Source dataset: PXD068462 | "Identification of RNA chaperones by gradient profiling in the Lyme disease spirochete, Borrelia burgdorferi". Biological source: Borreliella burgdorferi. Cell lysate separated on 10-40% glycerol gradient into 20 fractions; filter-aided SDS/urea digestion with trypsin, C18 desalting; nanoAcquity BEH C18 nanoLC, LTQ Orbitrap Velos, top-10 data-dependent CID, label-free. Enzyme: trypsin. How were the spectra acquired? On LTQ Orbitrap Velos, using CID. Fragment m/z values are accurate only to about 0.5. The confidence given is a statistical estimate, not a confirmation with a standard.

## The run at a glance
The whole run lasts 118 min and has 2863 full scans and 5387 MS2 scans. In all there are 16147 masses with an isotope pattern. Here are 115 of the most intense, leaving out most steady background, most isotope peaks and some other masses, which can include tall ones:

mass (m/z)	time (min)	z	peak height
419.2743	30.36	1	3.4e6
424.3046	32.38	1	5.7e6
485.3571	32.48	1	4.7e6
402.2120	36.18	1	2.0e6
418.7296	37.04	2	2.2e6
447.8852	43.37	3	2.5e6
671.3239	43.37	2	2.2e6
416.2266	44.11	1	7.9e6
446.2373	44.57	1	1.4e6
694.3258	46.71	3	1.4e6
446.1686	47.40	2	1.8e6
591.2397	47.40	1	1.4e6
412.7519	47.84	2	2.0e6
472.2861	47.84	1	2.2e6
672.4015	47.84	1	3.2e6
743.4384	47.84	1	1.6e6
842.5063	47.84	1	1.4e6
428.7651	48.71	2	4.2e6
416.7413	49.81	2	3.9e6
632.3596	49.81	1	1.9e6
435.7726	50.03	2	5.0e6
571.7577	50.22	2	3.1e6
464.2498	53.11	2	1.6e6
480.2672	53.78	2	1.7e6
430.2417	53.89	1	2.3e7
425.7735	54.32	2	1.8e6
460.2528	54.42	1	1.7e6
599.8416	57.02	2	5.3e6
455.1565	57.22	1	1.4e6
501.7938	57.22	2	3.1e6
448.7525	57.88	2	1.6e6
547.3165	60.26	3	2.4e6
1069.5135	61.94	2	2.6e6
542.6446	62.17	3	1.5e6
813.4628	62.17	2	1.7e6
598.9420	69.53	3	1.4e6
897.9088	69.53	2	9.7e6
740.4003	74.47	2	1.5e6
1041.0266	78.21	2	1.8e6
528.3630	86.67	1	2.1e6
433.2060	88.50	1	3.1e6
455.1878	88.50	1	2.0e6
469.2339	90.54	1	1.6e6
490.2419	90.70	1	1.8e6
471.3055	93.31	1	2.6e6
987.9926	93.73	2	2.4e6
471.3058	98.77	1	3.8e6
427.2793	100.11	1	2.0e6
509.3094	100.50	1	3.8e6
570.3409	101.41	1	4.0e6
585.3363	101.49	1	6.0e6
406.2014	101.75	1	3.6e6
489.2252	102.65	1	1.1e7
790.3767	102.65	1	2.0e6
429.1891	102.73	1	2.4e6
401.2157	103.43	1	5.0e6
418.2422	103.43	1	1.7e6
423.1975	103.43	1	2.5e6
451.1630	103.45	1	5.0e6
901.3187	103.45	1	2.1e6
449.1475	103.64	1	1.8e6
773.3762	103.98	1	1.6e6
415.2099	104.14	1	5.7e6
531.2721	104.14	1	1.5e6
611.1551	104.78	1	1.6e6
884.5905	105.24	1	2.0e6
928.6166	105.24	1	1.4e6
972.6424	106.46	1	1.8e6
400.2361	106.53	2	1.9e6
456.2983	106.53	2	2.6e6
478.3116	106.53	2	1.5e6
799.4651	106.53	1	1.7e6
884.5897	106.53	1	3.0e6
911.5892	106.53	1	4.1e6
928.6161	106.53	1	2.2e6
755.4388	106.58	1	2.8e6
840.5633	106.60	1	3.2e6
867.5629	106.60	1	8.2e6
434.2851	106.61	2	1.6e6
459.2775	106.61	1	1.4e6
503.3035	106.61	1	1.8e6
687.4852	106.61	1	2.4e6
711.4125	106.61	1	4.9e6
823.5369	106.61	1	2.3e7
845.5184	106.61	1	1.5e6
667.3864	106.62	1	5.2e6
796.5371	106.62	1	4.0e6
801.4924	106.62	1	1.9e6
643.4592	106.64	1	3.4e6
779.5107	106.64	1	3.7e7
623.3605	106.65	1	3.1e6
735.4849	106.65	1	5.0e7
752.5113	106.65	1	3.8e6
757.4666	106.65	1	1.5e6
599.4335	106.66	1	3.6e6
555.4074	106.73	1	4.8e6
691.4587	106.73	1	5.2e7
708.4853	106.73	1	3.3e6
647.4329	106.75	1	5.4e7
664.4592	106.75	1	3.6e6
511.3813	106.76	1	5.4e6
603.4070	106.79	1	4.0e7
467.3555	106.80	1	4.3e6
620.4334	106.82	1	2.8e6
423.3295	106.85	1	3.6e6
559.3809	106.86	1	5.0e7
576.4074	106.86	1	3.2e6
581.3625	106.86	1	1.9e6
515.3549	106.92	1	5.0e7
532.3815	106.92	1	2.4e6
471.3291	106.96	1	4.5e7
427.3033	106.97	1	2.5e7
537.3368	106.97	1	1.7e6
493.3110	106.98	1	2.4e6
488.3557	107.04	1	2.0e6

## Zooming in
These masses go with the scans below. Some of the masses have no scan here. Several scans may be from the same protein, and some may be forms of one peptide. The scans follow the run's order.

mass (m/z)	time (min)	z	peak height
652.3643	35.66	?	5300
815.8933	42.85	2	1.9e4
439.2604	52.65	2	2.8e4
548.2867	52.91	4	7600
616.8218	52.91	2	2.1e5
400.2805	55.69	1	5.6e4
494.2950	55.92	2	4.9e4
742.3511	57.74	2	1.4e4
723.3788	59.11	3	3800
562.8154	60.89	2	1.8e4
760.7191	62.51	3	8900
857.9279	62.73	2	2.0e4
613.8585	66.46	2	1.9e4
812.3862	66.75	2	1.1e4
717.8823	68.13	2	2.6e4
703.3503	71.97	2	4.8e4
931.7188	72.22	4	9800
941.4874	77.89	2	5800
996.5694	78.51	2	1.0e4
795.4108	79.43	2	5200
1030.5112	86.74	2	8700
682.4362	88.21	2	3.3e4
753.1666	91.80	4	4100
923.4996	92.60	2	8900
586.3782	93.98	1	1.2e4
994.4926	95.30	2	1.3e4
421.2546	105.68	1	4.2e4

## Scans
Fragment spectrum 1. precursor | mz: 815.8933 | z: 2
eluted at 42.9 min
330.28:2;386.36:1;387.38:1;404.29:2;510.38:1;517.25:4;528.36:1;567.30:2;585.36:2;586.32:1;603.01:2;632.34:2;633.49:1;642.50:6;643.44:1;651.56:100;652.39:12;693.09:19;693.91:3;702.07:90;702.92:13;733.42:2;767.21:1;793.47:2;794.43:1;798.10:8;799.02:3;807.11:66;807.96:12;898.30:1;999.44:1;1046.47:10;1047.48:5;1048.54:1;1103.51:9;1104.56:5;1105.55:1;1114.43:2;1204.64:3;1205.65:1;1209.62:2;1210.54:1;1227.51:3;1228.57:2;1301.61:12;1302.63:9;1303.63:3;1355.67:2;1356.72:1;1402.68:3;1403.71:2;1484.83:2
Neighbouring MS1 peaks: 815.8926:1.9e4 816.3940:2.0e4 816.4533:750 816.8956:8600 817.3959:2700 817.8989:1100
Ranking:
1. VETPTGPESTDIQEK | 0.99
Protein: Small ribosomal subunit protein bS6 (rpsF, O51142)
Fragment matches: 330.28 is b3, 517.25 is y4, 567.30 is b6-18, 585.36 is b6, 632.34 is y5, 642.50 is y12-18^2, 651.56 is y12^2, 693.09 is y13-18^2, 702.07 is y13^2, 733.42 is y6, 793.47 is b8-18, 794.43 is b8-18 13C, 807.11 is parent-18^2, 999.44 is b10, 1046.47 is y9, 1047.48 is y9 13C, 1103.51 is y10, 1104.56 is y10 13C, 1204.64 is y11, 1205.65 is y11 13C, 1227.51 is b12, 1228.57 is b12 13C, 1301.61 is y12, 1302.63 is y12 13C, 1355.67 is b13, 1356.72 is b13 13C, 1402.68 is y13, 1403.71 is y13 13C

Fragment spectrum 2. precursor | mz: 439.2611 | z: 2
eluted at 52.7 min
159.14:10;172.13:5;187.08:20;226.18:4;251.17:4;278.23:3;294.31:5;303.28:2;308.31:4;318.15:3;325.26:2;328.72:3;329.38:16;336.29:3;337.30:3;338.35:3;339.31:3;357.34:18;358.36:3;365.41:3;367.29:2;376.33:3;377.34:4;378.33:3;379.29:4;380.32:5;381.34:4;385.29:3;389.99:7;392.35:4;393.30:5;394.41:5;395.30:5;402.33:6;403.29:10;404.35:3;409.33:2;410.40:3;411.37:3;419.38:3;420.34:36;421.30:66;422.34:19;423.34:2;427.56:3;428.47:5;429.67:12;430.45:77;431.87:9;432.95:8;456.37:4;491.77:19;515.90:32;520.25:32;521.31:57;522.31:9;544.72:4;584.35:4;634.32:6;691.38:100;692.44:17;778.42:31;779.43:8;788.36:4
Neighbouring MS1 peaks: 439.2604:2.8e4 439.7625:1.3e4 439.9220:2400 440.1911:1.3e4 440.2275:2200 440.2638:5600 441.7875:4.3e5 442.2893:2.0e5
Ranking:
1. VSGIVQFK | 0.99
Protein: DNA-directed RNA polymerase subunit beta' (rpoC, O51349)
Fragment matches: 159.14 is a2, 187.08 is b2, 226.18 is b3-18, 357.34 is b4, 358.36 is b4 13C, 430.45 is parent-18^2, 456.37 is b5, 521.31 is y4, 522.31 is y4 13C, 584.35 is b6, 634.32 is y5, 691.38 is y6, 692.44 is y6 13C, 778.42 is y7, 779.43 is y7 13C

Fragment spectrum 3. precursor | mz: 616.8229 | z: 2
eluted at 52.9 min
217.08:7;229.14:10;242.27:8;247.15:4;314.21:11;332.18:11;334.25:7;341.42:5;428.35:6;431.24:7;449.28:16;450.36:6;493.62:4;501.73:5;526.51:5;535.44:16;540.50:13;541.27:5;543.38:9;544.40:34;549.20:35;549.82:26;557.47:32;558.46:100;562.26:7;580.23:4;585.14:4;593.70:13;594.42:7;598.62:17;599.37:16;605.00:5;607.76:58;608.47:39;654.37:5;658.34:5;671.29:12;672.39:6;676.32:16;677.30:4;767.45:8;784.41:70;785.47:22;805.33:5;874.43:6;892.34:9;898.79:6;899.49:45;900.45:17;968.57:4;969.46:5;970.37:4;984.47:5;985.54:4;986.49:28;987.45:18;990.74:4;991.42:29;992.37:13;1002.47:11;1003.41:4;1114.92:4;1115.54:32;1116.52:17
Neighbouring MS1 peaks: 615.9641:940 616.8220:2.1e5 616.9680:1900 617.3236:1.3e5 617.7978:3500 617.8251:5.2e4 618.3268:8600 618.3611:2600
Ranking:
1. IKVSENIDSEV | 0.99
Protein: DNA-directed RNA polymerase subunit beta' (rpoC, O51349)
Fragment matches: 229.14 is y2-18, 242.27 is b2, 247.15 is y2, 334.25 is y3, 428.35 is b4, 431.24 is y4-18, 449.28 is y4, 450.36 is y4 13C, 558.46 is b10^2, 562.26 is y5, 607.76 is parent-18^2, 654.37 is b6-17, 658.34 is y6-18, 671.29 is b6, 672.39 is b6 13C, 676.32 is y6, 677.30 is y6 13C, 767.45 is b7-17, 784.41 is b7, 785.47 is b7 13C, 805.33 is y7, 874.43 is y8-18, 892.34 is y8, 899.49 is b8, 900.45 is b8 13C, 968.57 is b9-18, 969.46 is b9-17, 970.37 is b9-17 13C, 986.49 is b9, 987.45 is b9 13C, 991.42 is y9, 992.37 is y9 13C, 1115.54 is b10, 1116.52 is b10 13C

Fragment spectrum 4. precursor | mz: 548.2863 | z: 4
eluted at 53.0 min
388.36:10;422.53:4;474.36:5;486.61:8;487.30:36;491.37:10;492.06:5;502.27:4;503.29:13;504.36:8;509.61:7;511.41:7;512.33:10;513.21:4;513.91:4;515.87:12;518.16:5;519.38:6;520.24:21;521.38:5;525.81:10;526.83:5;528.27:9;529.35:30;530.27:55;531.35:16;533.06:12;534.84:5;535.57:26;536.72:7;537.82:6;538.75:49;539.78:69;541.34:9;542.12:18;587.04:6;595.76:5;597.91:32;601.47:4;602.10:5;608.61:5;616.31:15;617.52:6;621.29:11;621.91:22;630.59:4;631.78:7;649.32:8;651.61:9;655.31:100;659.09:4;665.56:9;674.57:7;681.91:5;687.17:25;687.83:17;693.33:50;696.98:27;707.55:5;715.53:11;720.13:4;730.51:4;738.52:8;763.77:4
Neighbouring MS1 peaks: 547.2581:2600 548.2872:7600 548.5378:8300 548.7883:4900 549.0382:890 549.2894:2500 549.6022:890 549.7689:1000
Ranking:
1. LNTAHQSHEDTIKVIDNVR | 0.99
Protein: Pyruvate kinase (pyk, O51323)
Fragment matches: 388.36 is y3, 503.29 is y4, 529.35 is y9^2, 597.91 is y15^3, 616.31 is y5, 651.61 is y11^2, 655.31 is y17^3, 665.56 is b6 or b12-18^2, 693.33 is y18^3, 715.53 is y6, 738.52 is b13^2

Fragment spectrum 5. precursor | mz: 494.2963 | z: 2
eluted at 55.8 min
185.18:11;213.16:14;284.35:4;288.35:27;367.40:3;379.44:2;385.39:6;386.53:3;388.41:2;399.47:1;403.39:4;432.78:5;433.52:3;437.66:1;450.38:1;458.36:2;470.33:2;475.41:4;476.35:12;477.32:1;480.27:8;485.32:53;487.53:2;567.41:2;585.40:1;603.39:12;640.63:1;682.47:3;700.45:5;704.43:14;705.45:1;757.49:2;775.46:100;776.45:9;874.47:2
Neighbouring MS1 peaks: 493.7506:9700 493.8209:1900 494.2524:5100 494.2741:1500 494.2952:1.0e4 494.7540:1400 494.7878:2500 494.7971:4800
Ranking:
1. IVATISDLR | 0.99
Protein: Pyruvate kinase (pyk, O51323)
Fragment matches: 185.18 is a2, 213.16 is b2, 284.35 is b3, 288.35 is y2, 367.40 is b4-18, 385.39 is b4, 403.39 is y3, 480.27 is b5-18, 485.32 is parent-18^2, 603.39 is y5, 682.47 is b7-18, 700.45 is b7, 704.43 is y6, 705.45 is y6 13C, 775.46 is y7, 776.45 is y7 13C

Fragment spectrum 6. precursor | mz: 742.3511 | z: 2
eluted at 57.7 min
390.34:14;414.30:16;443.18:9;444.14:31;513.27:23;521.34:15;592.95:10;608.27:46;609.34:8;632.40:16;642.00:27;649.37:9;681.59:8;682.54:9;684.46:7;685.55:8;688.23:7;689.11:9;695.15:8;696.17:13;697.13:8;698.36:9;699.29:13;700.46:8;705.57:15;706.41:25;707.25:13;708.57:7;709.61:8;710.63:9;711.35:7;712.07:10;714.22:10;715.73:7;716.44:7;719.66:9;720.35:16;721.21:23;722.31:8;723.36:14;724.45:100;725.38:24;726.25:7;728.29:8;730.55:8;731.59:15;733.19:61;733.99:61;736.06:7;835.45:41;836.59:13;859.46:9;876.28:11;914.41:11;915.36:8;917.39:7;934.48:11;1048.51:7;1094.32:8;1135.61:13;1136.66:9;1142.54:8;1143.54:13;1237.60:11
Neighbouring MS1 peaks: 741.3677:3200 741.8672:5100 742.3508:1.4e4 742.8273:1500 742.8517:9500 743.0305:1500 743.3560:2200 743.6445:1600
Ranking:
1. SNFSNVNLSMGTGR | 0.99
Protein: Small ribosomal subunit protein uS9 (rpsI, O51313)
Fragment matches: 390.34 is y4, 521.34 is y5, 608.27 is y6, 609.34 is y6 13C, 632.40 is b6-17, 642.00 is y12^2, 649.37 is b6, 721.21 is y7, 722.31 is y7 13C, 733.19 is parent-18^2, 835.45 is y8, 836.59 is y8 13C, 859.46 is b8-17, 876.28 is b8, 917.39 is y9-17, 934.48 is y9, 1048.51 is y10, 1094.32 is b10, 1135.61 is y11, 1136.66 is y11 13C

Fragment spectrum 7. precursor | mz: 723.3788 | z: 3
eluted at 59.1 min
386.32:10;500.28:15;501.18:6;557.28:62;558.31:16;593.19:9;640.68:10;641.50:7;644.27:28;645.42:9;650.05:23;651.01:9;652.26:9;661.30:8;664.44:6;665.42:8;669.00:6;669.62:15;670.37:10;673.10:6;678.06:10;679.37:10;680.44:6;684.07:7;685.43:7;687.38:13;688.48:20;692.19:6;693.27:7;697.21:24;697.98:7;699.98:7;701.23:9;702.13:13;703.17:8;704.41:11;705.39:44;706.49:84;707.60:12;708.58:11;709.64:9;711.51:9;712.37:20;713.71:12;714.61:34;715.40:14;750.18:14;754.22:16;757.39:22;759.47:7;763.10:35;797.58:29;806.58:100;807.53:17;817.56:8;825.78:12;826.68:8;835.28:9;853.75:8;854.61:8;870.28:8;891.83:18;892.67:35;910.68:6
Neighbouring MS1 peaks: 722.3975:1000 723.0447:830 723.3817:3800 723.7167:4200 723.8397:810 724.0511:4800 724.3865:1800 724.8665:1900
Ranking:
1. EQGVVNDKDTVIIISGNPNR | 0.90
Protein: Pyruvate kinase (pyk, O51323)
Fragment matches: 386.32 is y3, 500.28 is y4, 501.18 is y4 13C, 557.28 is y5, 558.31 is y5 13C, 593.19 is b11^2, 644.27 is y6, 645.42 is y6 13C, 650.05 is y12^2 or b12^2, 706.49 is b13^2, 757.39 is y7, 763.10 is b14^2, 806.58 is b15^2, 835.28 is b16^2

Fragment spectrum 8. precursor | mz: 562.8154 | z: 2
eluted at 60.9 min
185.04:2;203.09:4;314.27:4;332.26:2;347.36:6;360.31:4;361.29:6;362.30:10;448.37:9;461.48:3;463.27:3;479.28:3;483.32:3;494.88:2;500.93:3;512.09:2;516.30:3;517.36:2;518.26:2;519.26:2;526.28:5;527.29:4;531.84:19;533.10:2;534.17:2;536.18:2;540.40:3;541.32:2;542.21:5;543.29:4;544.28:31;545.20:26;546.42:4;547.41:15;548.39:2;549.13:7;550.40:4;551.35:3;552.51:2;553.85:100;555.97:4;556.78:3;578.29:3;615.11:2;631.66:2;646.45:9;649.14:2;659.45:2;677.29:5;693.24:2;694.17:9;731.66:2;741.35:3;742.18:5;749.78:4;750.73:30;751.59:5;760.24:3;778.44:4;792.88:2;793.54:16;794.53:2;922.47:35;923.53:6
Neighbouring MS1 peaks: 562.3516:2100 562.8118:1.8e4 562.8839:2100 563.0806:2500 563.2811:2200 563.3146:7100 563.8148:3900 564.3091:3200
Ranking:
1. TTEFVVTSLK | 0.99
Protein: Pyruvate kinase (pyk, O51323)
Fragment matches: 203.09 is b2, 314.27 is b3-18, 347.36 is y3, 448.37 is y4, 479.28 is b4, 547.41 is y5, 548.39 is y5 13C, 553.85 is parent-18^2, 578.29 is b5, 646.45 is y6, 778.44 is b7, 793.54 is y7, 794.53 is y7 13C, 922.47 is y8, 923.53 is y8 13C

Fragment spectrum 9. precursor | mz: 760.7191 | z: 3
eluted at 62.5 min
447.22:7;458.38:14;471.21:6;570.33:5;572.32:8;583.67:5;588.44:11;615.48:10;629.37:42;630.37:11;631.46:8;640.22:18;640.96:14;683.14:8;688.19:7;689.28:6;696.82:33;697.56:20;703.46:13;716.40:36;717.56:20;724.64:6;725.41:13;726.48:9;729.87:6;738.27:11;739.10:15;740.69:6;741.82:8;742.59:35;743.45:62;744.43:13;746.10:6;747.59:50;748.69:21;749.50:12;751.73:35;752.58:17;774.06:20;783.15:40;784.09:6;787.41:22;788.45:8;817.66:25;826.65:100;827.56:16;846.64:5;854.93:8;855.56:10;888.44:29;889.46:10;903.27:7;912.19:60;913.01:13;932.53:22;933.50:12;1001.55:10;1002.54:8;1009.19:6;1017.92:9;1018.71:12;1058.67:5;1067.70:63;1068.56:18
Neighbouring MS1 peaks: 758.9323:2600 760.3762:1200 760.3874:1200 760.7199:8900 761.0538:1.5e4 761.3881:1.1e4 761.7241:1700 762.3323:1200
Ranking:
1. HSKDVQDVQEILTASGNPDVK | 0.99
Protein: Pyruvate kinase (pyk, O51323)
Fragment matches: 458.38 is y4, 572.32 is y5, 629.37 is y6, 630.37 is y6 13C, 696.82 is b12^2, 716.40 is y7, 717.56 is y7 13C, 747.59 is b13^2, 774.06 is b14-18^2, 783.15 is b14^2, 787.41 is y8, 788.45 is y8 13C, 826.65 is b15^2, 854.93 is b16^2, 888.44 is y9, 889.46 is y9 13C, 912.19 is b17^2, 1001.55 is y10, 1002.54 is y10 13C, 1009.19 is b19-18^2, 1058.67 is b20-18^2, 1067.70 is b20^2

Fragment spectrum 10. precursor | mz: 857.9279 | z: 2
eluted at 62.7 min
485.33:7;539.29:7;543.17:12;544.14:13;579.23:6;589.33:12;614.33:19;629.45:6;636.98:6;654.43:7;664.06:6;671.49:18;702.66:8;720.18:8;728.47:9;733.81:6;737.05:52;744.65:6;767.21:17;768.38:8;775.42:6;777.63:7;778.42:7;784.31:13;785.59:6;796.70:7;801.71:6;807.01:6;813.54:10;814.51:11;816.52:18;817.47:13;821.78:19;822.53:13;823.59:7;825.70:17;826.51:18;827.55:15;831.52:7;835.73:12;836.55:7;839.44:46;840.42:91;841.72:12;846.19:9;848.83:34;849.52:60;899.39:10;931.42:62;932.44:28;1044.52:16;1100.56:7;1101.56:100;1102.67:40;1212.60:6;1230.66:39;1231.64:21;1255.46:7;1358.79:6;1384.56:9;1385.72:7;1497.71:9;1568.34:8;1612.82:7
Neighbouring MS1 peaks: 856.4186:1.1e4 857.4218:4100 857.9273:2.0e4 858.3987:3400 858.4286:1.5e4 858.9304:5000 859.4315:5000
Ranking:
1. IENQEGIDNIEEIAK | 0.99
Protein: Pyruvate kinase (pyk, O51323)
Fragment matches: 485.33 is b4, 589.33 is y5, 614.33 is b5, 654.43 is b6-17, 671.49 is b6, 702.66 is y6, 737.05 is y13^2, 784.31 is b7, 801.71 is y14^2, 816.52 is y7, 848.83 is parent-18^2, 899.39 is b8, 931.42 is y8, 932.44 is y8 13C, 1044.52 is y9, 1101.56 is y10, 1102.67 is y10 13C, 1212.60 is y11-18, 1230.66 is y11, 1231.64 is y11 13C, 1255.46 is b11, 1358.79 is y12, 1384.56 is b12, 1385.72 is b12 13C, 1497.71 is b13

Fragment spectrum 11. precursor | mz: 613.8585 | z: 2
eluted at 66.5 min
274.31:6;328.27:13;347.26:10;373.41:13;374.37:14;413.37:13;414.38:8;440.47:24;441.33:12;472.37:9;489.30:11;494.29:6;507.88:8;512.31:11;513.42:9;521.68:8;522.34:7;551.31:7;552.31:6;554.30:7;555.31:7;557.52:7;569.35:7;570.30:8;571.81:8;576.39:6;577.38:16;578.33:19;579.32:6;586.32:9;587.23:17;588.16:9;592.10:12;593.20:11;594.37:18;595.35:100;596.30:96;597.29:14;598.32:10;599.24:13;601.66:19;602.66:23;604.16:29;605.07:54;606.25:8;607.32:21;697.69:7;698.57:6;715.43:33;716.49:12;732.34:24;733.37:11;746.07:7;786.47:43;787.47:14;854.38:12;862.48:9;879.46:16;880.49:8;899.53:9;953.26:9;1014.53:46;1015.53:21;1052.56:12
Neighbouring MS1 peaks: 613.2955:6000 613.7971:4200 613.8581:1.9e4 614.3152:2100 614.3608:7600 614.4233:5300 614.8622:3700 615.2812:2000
Ranking:
1. LVDIAQDVVVR | 0.99
Protein: DNA-directed RNA polymerase subunit beta' (rpoC, O51349)
Fragment matches: 274.31 is y2, 328.27 is b3, 373.41 is y3, 413.37 is a4, 472.37 is y4, 494.29 is b5-18, 507.88 is y9^2, 512.31 is b5, 557.52 is y10^2, 569.35 is y5-18, 570.30 is y5-17, 587.23 is y5, 605.07 is parent-18^2, 715.43 is y6, 716.49 is y6 13C, 786.47 is y7, 787.47 is y7 13C, 854.38 is b8, 899.53 is y8, 1014.53 is y9, 1015.53 is y9 13C, 1052.56 is b10

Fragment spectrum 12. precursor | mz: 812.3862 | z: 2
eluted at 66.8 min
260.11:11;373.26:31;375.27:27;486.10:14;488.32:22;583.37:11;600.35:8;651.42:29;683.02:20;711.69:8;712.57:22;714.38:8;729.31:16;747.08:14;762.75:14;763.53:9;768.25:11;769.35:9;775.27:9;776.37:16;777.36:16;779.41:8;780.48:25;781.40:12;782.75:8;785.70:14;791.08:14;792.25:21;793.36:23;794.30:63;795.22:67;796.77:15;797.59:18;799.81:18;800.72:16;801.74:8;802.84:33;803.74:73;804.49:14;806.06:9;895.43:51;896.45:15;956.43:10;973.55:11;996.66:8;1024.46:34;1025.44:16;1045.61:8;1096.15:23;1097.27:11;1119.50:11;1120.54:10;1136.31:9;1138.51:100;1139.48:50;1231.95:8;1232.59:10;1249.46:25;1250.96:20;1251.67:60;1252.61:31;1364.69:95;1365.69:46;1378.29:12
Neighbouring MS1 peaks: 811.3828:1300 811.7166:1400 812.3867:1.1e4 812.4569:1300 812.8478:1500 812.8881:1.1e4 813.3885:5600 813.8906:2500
Ranking:
1. MQLLNEDEYIEAR | 0.99
Protein: DNA-directed RNA polymerase subunit beta' (rpoC, O51349)
Fragment matches: 260.11 is b2, 373.26 is b3, 375.27 is y3, 488.32 is y4, 583.37 is b5-17, 600.35 is b5, 651.42 is y5, 683.02 is y11^2, 729.31 is b6, 747.08 is y12^2, 780.48 is y6, 781.40 is y6 13C, 803.74 is parent-18^2, 895.43 is y7, 896.45 is y7 13C, 956.43 is b8-17, 973.55 is b8, 1024.46 is y8, 1025.44 is y8 13C, 1119.50 is b9-17, 1138.51 is y9, 1139.48 is y9 13C, 1232.59 is b10-17, 1251.67 is y10, 1252.61 is y10 13C, 1364.69 is y11, 1365.69 is y11 13C

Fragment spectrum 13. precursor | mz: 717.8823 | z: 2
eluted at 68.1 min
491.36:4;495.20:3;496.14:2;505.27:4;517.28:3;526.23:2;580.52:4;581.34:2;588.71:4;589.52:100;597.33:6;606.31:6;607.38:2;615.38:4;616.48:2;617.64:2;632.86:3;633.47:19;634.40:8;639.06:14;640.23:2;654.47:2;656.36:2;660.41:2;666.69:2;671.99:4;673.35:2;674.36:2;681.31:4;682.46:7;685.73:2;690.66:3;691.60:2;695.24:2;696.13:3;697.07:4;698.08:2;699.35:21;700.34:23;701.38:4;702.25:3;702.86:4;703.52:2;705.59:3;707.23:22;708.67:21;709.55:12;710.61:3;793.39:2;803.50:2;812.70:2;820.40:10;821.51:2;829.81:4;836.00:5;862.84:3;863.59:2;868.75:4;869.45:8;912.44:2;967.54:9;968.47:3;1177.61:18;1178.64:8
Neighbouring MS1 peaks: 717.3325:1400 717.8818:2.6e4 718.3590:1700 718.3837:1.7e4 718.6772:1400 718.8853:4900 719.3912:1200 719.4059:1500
Ranking:
1. ASVPLFITTNSER | 0.99
Protein: Pyruvate kinase (pyk, O51323)
Fragment matches: 505.27 is y4, 589.52 is y10^2, 597.33 is b6-18, 606.31 is y5, 607.38 is y5 13C, 615.38 is b6, 616.48 is b6 13C, 639.06 is y11^2, 707.23 is y6, 708.67 is parent-18^2, 820.40 is y7, 821.51 is y7 13C, 967.54 is y8, 968.47 is y8 13C, 1177.61 is y10, 1178.64 is y10 13C

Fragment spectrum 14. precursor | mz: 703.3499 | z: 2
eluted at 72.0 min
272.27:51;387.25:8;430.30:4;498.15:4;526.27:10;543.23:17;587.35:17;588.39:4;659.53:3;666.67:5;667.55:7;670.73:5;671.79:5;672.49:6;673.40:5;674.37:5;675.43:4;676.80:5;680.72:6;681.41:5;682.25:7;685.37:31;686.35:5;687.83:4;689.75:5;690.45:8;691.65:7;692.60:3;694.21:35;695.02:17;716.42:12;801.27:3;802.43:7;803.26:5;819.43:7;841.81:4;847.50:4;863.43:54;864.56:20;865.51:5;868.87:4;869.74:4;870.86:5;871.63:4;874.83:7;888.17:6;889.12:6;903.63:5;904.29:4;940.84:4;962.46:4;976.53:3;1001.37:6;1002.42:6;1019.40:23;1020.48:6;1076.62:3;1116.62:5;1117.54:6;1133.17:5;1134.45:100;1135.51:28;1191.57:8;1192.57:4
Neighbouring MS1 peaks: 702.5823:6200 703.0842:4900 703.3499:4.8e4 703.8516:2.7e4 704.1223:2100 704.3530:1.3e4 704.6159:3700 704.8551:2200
Ranking:
1. ITDNVFESLDPR | 0.99
Protein: DNA-directed RNA polymerase subunit beta' (rpoC, O51349)
Fragment matches: 272.27 is y2, 387.25 is y3, 526.27 is b5-17, 543.23 is b5, 587.35 is y5, 588.39 is y5 13C, 690.45 is b6, 694.21 is parent-18^2, 716.42 is y6, 802.43 is b7-17, 803.26 is b7-17 13C, 819.43 is b7, 863.43 is y7, 864.56 is y7 13C, 962.46 is y8, 1002.42 is b9-17, 1019.40 is b9, 1020.48 is b9 13C, 1076.62 is y9, 1116.62 is b10-18, 1117.54 is b10-17, 1134.45 is b10, 1135.51 is b10 13C, 1191.57 is y10, 1192.57 is y10 13C

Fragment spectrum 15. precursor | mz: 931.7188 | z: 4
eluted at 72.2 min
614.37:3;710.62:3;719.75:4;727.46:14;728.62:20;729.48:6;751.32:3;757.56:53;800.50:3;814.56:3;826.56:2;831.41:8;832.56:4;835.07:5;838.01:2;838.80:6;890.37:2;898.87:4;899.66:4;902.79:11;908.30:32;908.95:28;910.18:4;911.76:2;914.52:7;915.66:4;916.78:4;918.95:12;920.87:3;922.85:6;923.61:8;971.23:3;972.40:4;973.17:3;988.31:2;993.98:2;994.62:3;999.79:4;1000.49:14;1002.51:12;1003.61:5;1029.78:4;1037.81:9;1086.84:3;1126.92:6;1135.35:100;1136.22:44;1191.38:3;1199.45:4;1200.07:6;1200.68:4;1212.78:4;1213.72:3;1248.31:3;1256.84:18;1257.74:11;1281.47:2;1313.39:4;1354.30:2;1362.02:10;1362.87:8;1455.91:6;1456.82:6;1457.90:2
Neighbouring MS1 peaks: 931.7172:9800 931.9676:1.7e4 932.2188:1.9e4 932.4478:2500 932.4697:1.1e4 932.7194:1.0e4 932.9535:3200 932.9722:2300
Ranking:
1. TGDKVIISTSPINEPNNFQTNYDGFVKEVPQGSK | 0.99
Protein: Pyruvate kinase (pyk, O51323)
Fragment matches: 614.37 is b6, 728.62 is b14^2, 814.56 is b8, 908.30 is y24^3, 1002.51 is b10, 1003.61 is b10 13C, 1037.81 is y28^3, 1135.35 is y20^2, 1212.78 is b12, 1213.72 is b12 13C, 1256.84 is y22^2, 1313.39 is y23^2, 1362.02 is y24^2

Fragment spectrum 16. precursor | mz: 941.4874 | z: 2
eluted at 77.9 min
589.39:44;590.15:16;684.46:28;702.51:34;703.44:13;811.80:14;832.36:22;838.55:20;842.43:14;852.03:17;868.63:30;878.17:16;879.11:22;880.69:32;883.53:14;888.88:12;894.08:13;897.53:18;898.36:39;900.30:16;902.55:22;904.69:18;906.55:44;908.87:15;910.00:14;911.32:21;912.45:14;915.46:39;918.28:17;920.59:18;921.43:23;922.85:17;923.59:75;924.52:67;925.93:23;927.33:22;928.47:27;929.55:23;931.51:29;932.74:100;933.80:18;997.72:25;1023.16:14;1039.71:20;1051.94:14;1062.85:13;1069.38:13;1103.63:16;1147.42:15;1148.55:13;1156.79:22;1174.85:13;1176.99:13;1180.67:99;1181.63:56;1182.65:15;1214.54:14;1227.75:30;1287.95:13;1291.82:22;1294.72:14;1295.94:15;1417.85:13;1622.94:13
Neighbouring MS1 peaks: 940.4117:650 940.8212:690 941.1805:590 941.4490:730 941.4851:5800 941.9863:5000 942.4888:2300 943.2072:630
Ranking:
1. GDMGVEIPAEDVPIAQLK | 0.60
2. another sequence or form | 0.40
Protein: Pyruvate kinase (pyk, O51323), if the peptide is right
Fragment matches: 589.39 is b6, 684.46 is b7-18, 702.51 is b7, 703.44 is b7 13C, 883.53 is y8, 932.74 is parent-18^2, 1180.67 is y11, 1181.63 is y11 13C, 1622.94 is b16

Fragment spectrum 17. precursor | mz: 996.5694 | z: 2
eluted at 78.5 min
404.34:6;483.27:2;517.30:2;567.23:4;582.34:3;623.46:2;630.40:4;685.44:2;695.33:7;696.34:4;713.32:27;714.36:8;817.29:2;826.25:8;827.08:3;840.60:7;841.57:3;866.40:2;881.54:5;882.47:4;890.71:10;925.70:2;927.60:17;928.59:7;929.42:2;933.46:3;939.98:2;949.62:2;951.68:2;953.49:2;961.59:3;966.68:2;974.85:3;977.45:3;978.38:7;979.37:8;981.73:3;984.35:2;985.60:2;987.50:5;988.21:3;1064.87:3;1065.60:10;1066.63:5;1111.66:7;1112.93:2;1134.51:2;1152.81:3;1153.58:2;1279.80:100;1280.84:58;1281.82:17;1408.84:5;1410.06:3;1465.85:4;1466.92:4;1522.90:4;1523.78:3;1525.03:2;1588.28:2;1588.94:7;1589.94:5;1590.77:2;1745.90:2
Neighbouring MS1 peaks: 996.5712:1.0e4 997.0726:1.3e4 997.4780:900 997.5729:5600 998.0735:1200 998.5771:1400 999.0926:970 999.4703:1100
Ranking:
1. VIEQGGEPAIASPILIGVTK | 0.99
Protein: DNA-directed RNA polymerase subunit beta' (rpoC, O51349)
Fragment matches: 404.34 is y4, 517.30 is y5, 567.23 is b6-17, 630.40 is y6, 695.33 is b7-18, 713.32 is b7, 714.36 is b7 13C, 840.60 is y8, 841.57 is y8 13C, 881.54 is b9, 882.47 is b9 13C, 890.71 is y18^2, 927.60 is y9, 928.59 is y9 13C, 977.45 is b10-17, 987.50 is parent-18^2, 1065.60 is b11, 1066.63 is b11 13C, 1111.66 is y11, 1279.80 is y13, 1280.84 is y13 13C, 1408.84 is y14, 1465.85 is y15, 1466.92 is y15 13C, 1522.90 is y16, 1523.78 is y16 13C, 1588.94 is b16, 1589.94 is b16 13C

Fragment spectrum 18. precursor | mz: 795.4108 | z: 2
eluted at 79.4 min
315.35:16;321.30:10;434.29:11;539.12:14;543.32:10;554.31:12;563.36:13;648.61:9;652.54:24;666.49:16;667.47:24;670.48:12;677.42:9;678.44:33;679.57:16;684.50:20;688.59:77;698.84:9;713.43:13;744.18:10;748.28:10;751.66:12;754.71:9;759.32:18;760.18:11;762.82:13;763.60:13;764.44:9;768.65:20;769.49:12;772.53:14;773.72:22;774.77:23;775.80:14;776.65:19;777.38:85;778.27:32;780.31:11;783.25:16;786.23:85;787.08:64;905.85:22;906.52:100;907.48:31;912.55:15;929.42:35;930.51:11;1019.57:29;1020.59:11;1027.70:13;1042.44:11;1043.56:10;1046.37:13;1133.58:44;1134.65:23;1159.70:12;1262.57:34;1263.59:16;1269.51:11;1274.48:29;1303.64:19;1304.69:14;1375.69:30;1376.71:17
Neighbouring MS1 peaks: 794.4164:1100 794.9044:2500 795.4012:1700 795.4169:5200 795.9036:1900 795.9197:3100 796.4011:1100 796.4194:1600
Ranking:
1. TLLENLDLDELSSK | 0.90
Protein: DNA-directed RNA polymerase subunit beta' (rpoC, O51349)
Fragment matches: 321.30 is y3, 434.29 is y4, 543.32 is a5, 554.31 is b5-17, 563.36 is y5, 666.49 is b6-18, 667.47 is b6-17, 678.44 is y6, 679.57 is y6 13C, 684.50 is b6, 688.59 is y12^2, 786.23 is parent-18^2, 906.52 is y8, 907.48 is y8 13C, 912.55 is b8, 1019.57 is y9, 1020.59 is y9 13C, 1027.70 is b9, 1133.58 is y10, 1134.65 is y10 13C, 1262.57 is y11, 1263.59 is y11 13C, 1375.69 is y12, 1376.71 is y12 13C

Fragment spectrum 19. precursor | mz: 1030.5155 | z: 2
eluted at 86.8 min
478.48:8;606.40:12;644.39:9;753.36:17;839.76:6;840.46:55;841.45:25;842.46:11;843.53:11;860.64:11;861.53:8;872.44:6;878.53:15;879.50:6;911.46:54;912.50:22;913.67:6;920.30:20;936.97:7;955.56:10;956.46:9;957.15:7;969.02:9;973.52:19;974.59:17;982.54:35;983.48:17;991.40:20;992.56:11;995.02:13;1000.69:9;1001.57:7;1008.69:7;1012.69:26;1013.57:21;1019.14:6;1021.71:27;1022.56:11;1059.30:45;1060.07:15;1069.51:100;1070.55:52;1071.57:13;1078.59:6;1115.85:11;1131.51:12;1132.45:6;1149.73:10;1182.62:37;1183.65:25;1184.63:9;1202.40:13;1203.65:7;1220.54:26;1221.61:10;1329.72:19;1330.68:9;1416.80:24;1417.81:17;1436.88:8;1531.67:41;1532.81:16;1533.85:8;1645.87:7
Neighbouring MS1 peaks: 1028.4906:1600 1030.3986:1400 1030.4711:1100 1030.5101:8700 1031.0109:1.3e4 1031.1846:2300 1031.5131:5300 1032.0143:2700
Ranking:
1. TSLNIDSFISAASFQETTK | 0.99
Protein: DNA-directed RNA polymerase subunit beta' (rpoC, O51349)
Fragment matches: 606.40 is y5, 644.39 is b6, 753.36 is y6, 840.46 is y7, 841.45 is y7 13C, 878.53 is b8, 879.50 is b8 13C, 911.46 is y8, 912.50 is y8 13C, 936.97 is y17^2, 973.52 is b9-18, 982.54 is y9, 983.48 is y9 13C, 991.40 is b9, 992.56 is b9 13C, 1021.71 is parent-18^2, 1069.51 is y10, 1070.55 is y10 13C, 1078.59 is b10, 1131.51 is b11-18, 1132.45 is b11-18 13C, 1149.73 is b11, 1182.62 is y11, 1183.65 is y11 13C, 1220.54 is b12, 1221.61 is b12 13C, 1329.72 is y12, 1330.68 is y12 13C, 1416.80 is y13, 1417.81 is y13 13C, 1531.67 is y14, 1532.81 is y14 13C

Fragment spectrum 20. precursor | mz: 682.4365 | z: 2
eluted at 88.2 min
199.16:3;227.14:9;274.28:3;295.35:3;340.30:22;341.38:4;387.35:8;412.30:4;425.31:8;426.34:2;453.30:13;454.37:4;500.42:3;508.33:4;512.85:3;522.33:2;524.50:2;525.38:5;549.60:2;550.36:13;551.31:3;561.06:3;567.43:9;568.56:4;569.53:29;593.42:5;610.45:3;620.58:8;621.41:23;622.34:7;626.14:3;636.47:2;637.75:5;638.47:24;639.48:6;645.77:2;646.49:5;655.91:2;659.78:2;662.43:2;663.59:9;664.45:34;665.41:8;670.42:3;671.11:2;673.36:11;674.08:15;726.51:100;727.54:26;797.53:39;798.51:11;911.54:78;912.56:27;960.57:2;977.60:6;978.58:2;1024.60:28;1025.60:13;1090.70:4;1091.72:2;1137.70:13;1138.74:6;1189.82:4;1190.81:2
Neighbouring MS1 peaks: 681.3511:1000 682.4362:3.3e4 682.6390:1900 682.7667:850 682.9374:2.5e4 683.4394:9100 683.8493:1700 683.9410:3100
Ranking:
1. LLLLNAPEIIVR | 0.99
Protein: DNA-directed RNA polymerase subunit beta' (rpoC, O51349)
Fragment matches: 199.16 is a2, 227.14 is b2, 274.28 is y2, 340.30 is b3, 387.35 is y3, 425.31 is a4, 453.30 is b4, 454.37 is b4 13C, 500.42 is y4, 512.85 is y9^2, 550.36 is b5-17, 551.31 is b5-17 13C, 567.43 is b5, 568.56 is b5 13C, 569.53 is y10^2, 610.45 is a6, 620.58 is b6-18, 621.41 is b6-17, 622.34 is b6-17 13C, 626.14 is y11^2, 638.47 is b6, 639.48 is b6 13C, 673.36 is parent-18^2, 726.51 is y6, 727.54 is y6 13C, 797.53 is y7, 798.51 is y7 13C, 911.54 is y8, 912.56 is y8 13C, 960.57 is b9-17, 977.60 is b9, 978.58 is b9 13C, 1024.60 is y9, 1025.60 is y9 13C, 1090.70 is b10, 1091.72 is b10 13C, 1137.70 is y10, 1138.74 is y10 13C, 1189.82 is b11, 1190.81 is b11 13C

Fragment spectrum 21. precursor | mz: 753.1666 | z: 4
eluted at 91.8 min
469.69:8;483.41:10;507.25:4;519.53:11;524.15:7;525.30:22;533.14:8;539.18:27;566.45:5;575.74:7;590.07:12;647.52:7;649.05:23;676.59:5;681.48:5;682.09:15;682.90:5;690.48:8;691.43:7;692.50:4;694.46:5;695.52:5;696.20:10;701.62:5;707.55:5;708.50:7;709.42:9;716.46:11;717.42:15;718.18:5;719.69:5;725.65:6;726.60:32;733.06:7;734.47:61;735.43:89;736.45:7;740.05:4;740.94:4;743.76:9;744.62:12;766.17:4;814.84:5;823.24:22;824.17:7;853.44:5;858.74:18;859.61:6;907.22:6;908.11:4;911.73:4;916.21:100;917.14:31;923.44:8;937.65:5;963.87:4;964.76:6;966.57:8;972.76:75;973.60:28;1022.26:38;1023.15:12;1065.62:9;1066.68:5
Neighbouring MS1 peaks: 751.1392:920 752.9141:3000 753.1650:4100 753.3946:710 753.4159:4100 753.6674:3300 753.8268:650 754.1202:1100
Ranking:
1. IKNPITGEIVLDANEEISEAKIELLEK via the M+1 peak | 0.85
2. another sequence or form | 0.15
Protein: DNA-directed RNA polymerase subunit beta' (rpoC, O51349)
Fragment matches: 566.45 is b5, 590.07 is b11^2, 649.05 is y17^3, 682.09 is y18^3, 740.05 is b14^2, 744.62 is y6, 823.24 is y14^2, 853.44 is b8, 858.74 is y15^2, 916.21 is y16^2, 966.57 is b9, 972.76 is y17^2, 1022.26 is y18^2, 1065.62 is b10, 1066.68 is b10 13C

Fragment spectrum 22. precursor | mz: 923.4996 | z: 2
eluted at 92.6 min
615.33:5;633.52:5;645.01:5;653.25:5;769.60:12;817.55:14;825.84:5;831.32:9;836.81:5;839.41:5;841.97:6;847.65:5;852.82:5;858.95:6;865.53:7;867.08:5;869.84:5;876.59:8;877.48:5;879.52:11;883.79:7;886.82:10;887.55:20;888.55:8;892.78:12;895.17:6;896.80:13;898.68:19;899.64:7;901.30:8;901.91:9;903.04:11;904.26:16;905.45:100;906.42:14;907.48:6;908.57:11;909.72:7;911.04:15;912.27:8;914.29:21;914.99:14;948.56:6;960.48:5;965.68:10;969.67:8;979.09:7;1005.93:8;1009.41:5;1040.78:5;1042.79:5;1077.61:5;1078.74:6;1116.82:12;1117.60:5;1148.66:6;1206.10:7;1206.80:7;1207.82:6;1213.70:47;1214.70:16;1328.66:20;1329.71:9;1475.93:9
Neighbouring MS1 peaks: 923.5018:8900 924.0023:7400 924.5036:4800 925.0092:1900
Ranking:
1. VIGTFDPFAEPIIAEVK | 0.99
Protein: DNA-directed RNA polymerase subunit beta' (rpoC, O51349)
Fragment matches: 615.33 is b6-18, 633.52 is b6, 769.60 is y7, 817.55 is y15^2, 898.68 is y8, 899.64 is y8 13C, 948.56 is b9, 969.67 is y9, 1077.61 is b10, 1116.82 is y10, 1213.70 is y11, 1214.70 is y11 13C, 1328.66 is y12, 1329.71 is y12 13C, 1475.93 is y13

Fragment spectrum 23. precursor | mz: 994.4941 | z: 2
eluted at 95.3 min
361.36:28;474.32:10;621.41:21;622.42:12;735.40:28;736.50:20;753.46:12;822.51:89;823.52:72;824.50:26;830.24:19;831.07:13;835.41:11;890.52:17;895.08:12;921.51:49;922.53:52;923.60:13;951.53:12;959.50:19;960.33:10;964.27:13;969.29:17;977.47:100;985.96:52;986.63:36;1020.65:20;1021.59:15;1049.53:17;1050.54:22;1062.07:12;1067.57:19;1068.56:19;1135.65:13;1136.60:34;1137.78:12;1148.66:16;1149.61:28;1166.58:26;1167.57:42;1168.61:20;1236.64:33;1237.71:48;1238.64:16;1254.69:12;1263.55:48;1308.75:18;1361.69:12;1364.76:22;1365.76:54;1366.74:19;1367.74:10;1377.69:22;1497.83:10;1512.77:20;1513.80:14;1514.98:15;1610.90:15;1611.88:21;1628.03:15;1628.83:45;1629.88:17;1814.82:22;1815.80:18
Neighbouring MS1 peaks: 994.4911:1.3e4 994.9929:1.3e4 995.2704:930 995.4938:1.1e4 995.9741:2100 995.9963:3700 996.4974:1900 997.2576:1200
Ranking:
1. SLEFFGATDVVSNFIGER | 0.99
Protein: Small ribosomal subunit protein bS6 (rpsF, O51142)
Fragment matches: 361.36 is y3, 474.32 is y4, 621.41 is y5, 735.40 is y6, 822.51 is y7, 830.24 is y15^2, 835.41 is b8-18, 921.51 is y8, 985.96 is parent-18^2, 1020.65 is y9, 1021.59 is y9 13C, 1049.53 is b10-18, 1067.57 is b10, 1135.65 is y10, 1148.66 is b11-18, 1166.58 is b11, 1236.64 is y11, 1364.76 is y13, 1367.74 is b13, 1497.83 is b14-17, 1610.90 is b15-17

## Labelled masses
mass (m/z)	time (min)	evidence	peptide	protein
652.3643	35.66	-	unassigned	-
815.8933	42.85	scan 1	VETPTGPESTDIQEK	rpsF
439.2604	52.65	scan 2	VSGIVQFK	rpoC
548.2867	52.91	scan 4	LNTAHQSHEDTIKVIDNVR	pyk
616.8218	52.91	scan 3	IKVSENIDSEV	rpoC
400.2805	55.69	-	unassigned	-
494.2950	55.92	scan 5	IVATISDLR	pyk
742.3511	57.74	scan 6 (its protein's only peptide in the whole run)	SNFSNVNLSMGTGR	rpsI (rests on one peptide)
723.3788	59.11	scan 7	EQGVVNDKDTVIIISGNPNR	pyk
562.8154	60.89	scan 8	TTEFVVTSLK	pyk
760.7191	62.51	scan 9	HSKDVQDVQEILTASGNPDVK	pyk
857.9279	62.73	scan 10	IENQEGIDNIEEIAK	pyk
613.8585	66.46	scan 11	LVDIAQDVVVR	rpoC
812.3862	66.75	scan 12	MQLLNEDEYIEAR	rpoC
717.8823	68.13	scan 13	ASVPLFITTNSER	pyk
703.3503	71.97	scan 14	ITDNVFESLDPR	rpoC
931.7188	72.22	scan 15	TGDKVIISTSPINEPNNFQTNYDGFVKEVPQGSK	pyk
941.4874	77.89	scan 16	GDMGVEIPAEDVPIAQLK (uncertain)	pyk, if the peptide is right
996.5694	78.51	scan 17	VIEQGGEPAIASPILIGVTK	rpoC
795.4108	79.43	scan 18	TLLENLDLDELSSK	rpoC
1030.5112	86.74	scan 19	TSLNIDSFISAASFQETTK	rpoC
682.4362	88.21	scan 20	LLLLNAPEIIVR	rpoC
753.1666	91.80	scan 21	IKNPITGEIVLDANEEISEAKIELLEK via the M+1 peak	rpoC
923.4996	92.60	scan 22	VIGTFDPFAEPIIAEVK	rpoC
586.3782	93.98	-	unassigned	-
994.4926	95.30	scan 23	SLEFFGATDVVSNFIGER	rpsF
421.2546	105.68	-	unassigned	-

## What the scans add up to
- Scans 1 and 23: 2 peptides of Small ribosomal subunit protein bS6 (rpsF, O51142). These scans cover residues 28-45 and 125-139 of its 139 residues.
- Scans 2, 3, 11, 12, 14, 17, 18, 19, 20, 21 and 22: 11 peptides of DNA-directed RNA polymerase subunit beta' (rpoC, O51349). These scans cover residues 147-159, 177-190, 271-282, 763-773, 811-837, 1028-1044, 1073-1084, 1158-1165, 1290-1328 and 1367-1377 of its 1377 residues.
- Scans 4, 5, 7, 8, 9, 10, 13 and 15: 8 peptides of Pyruvate kinase (pyk, O51323). These scans cover residues 8-16, 35-53, 83-116, 190-210, 215-229, 387-399, 422-431 and 435-454 of its 477 residues. Scan 16 may belong here too.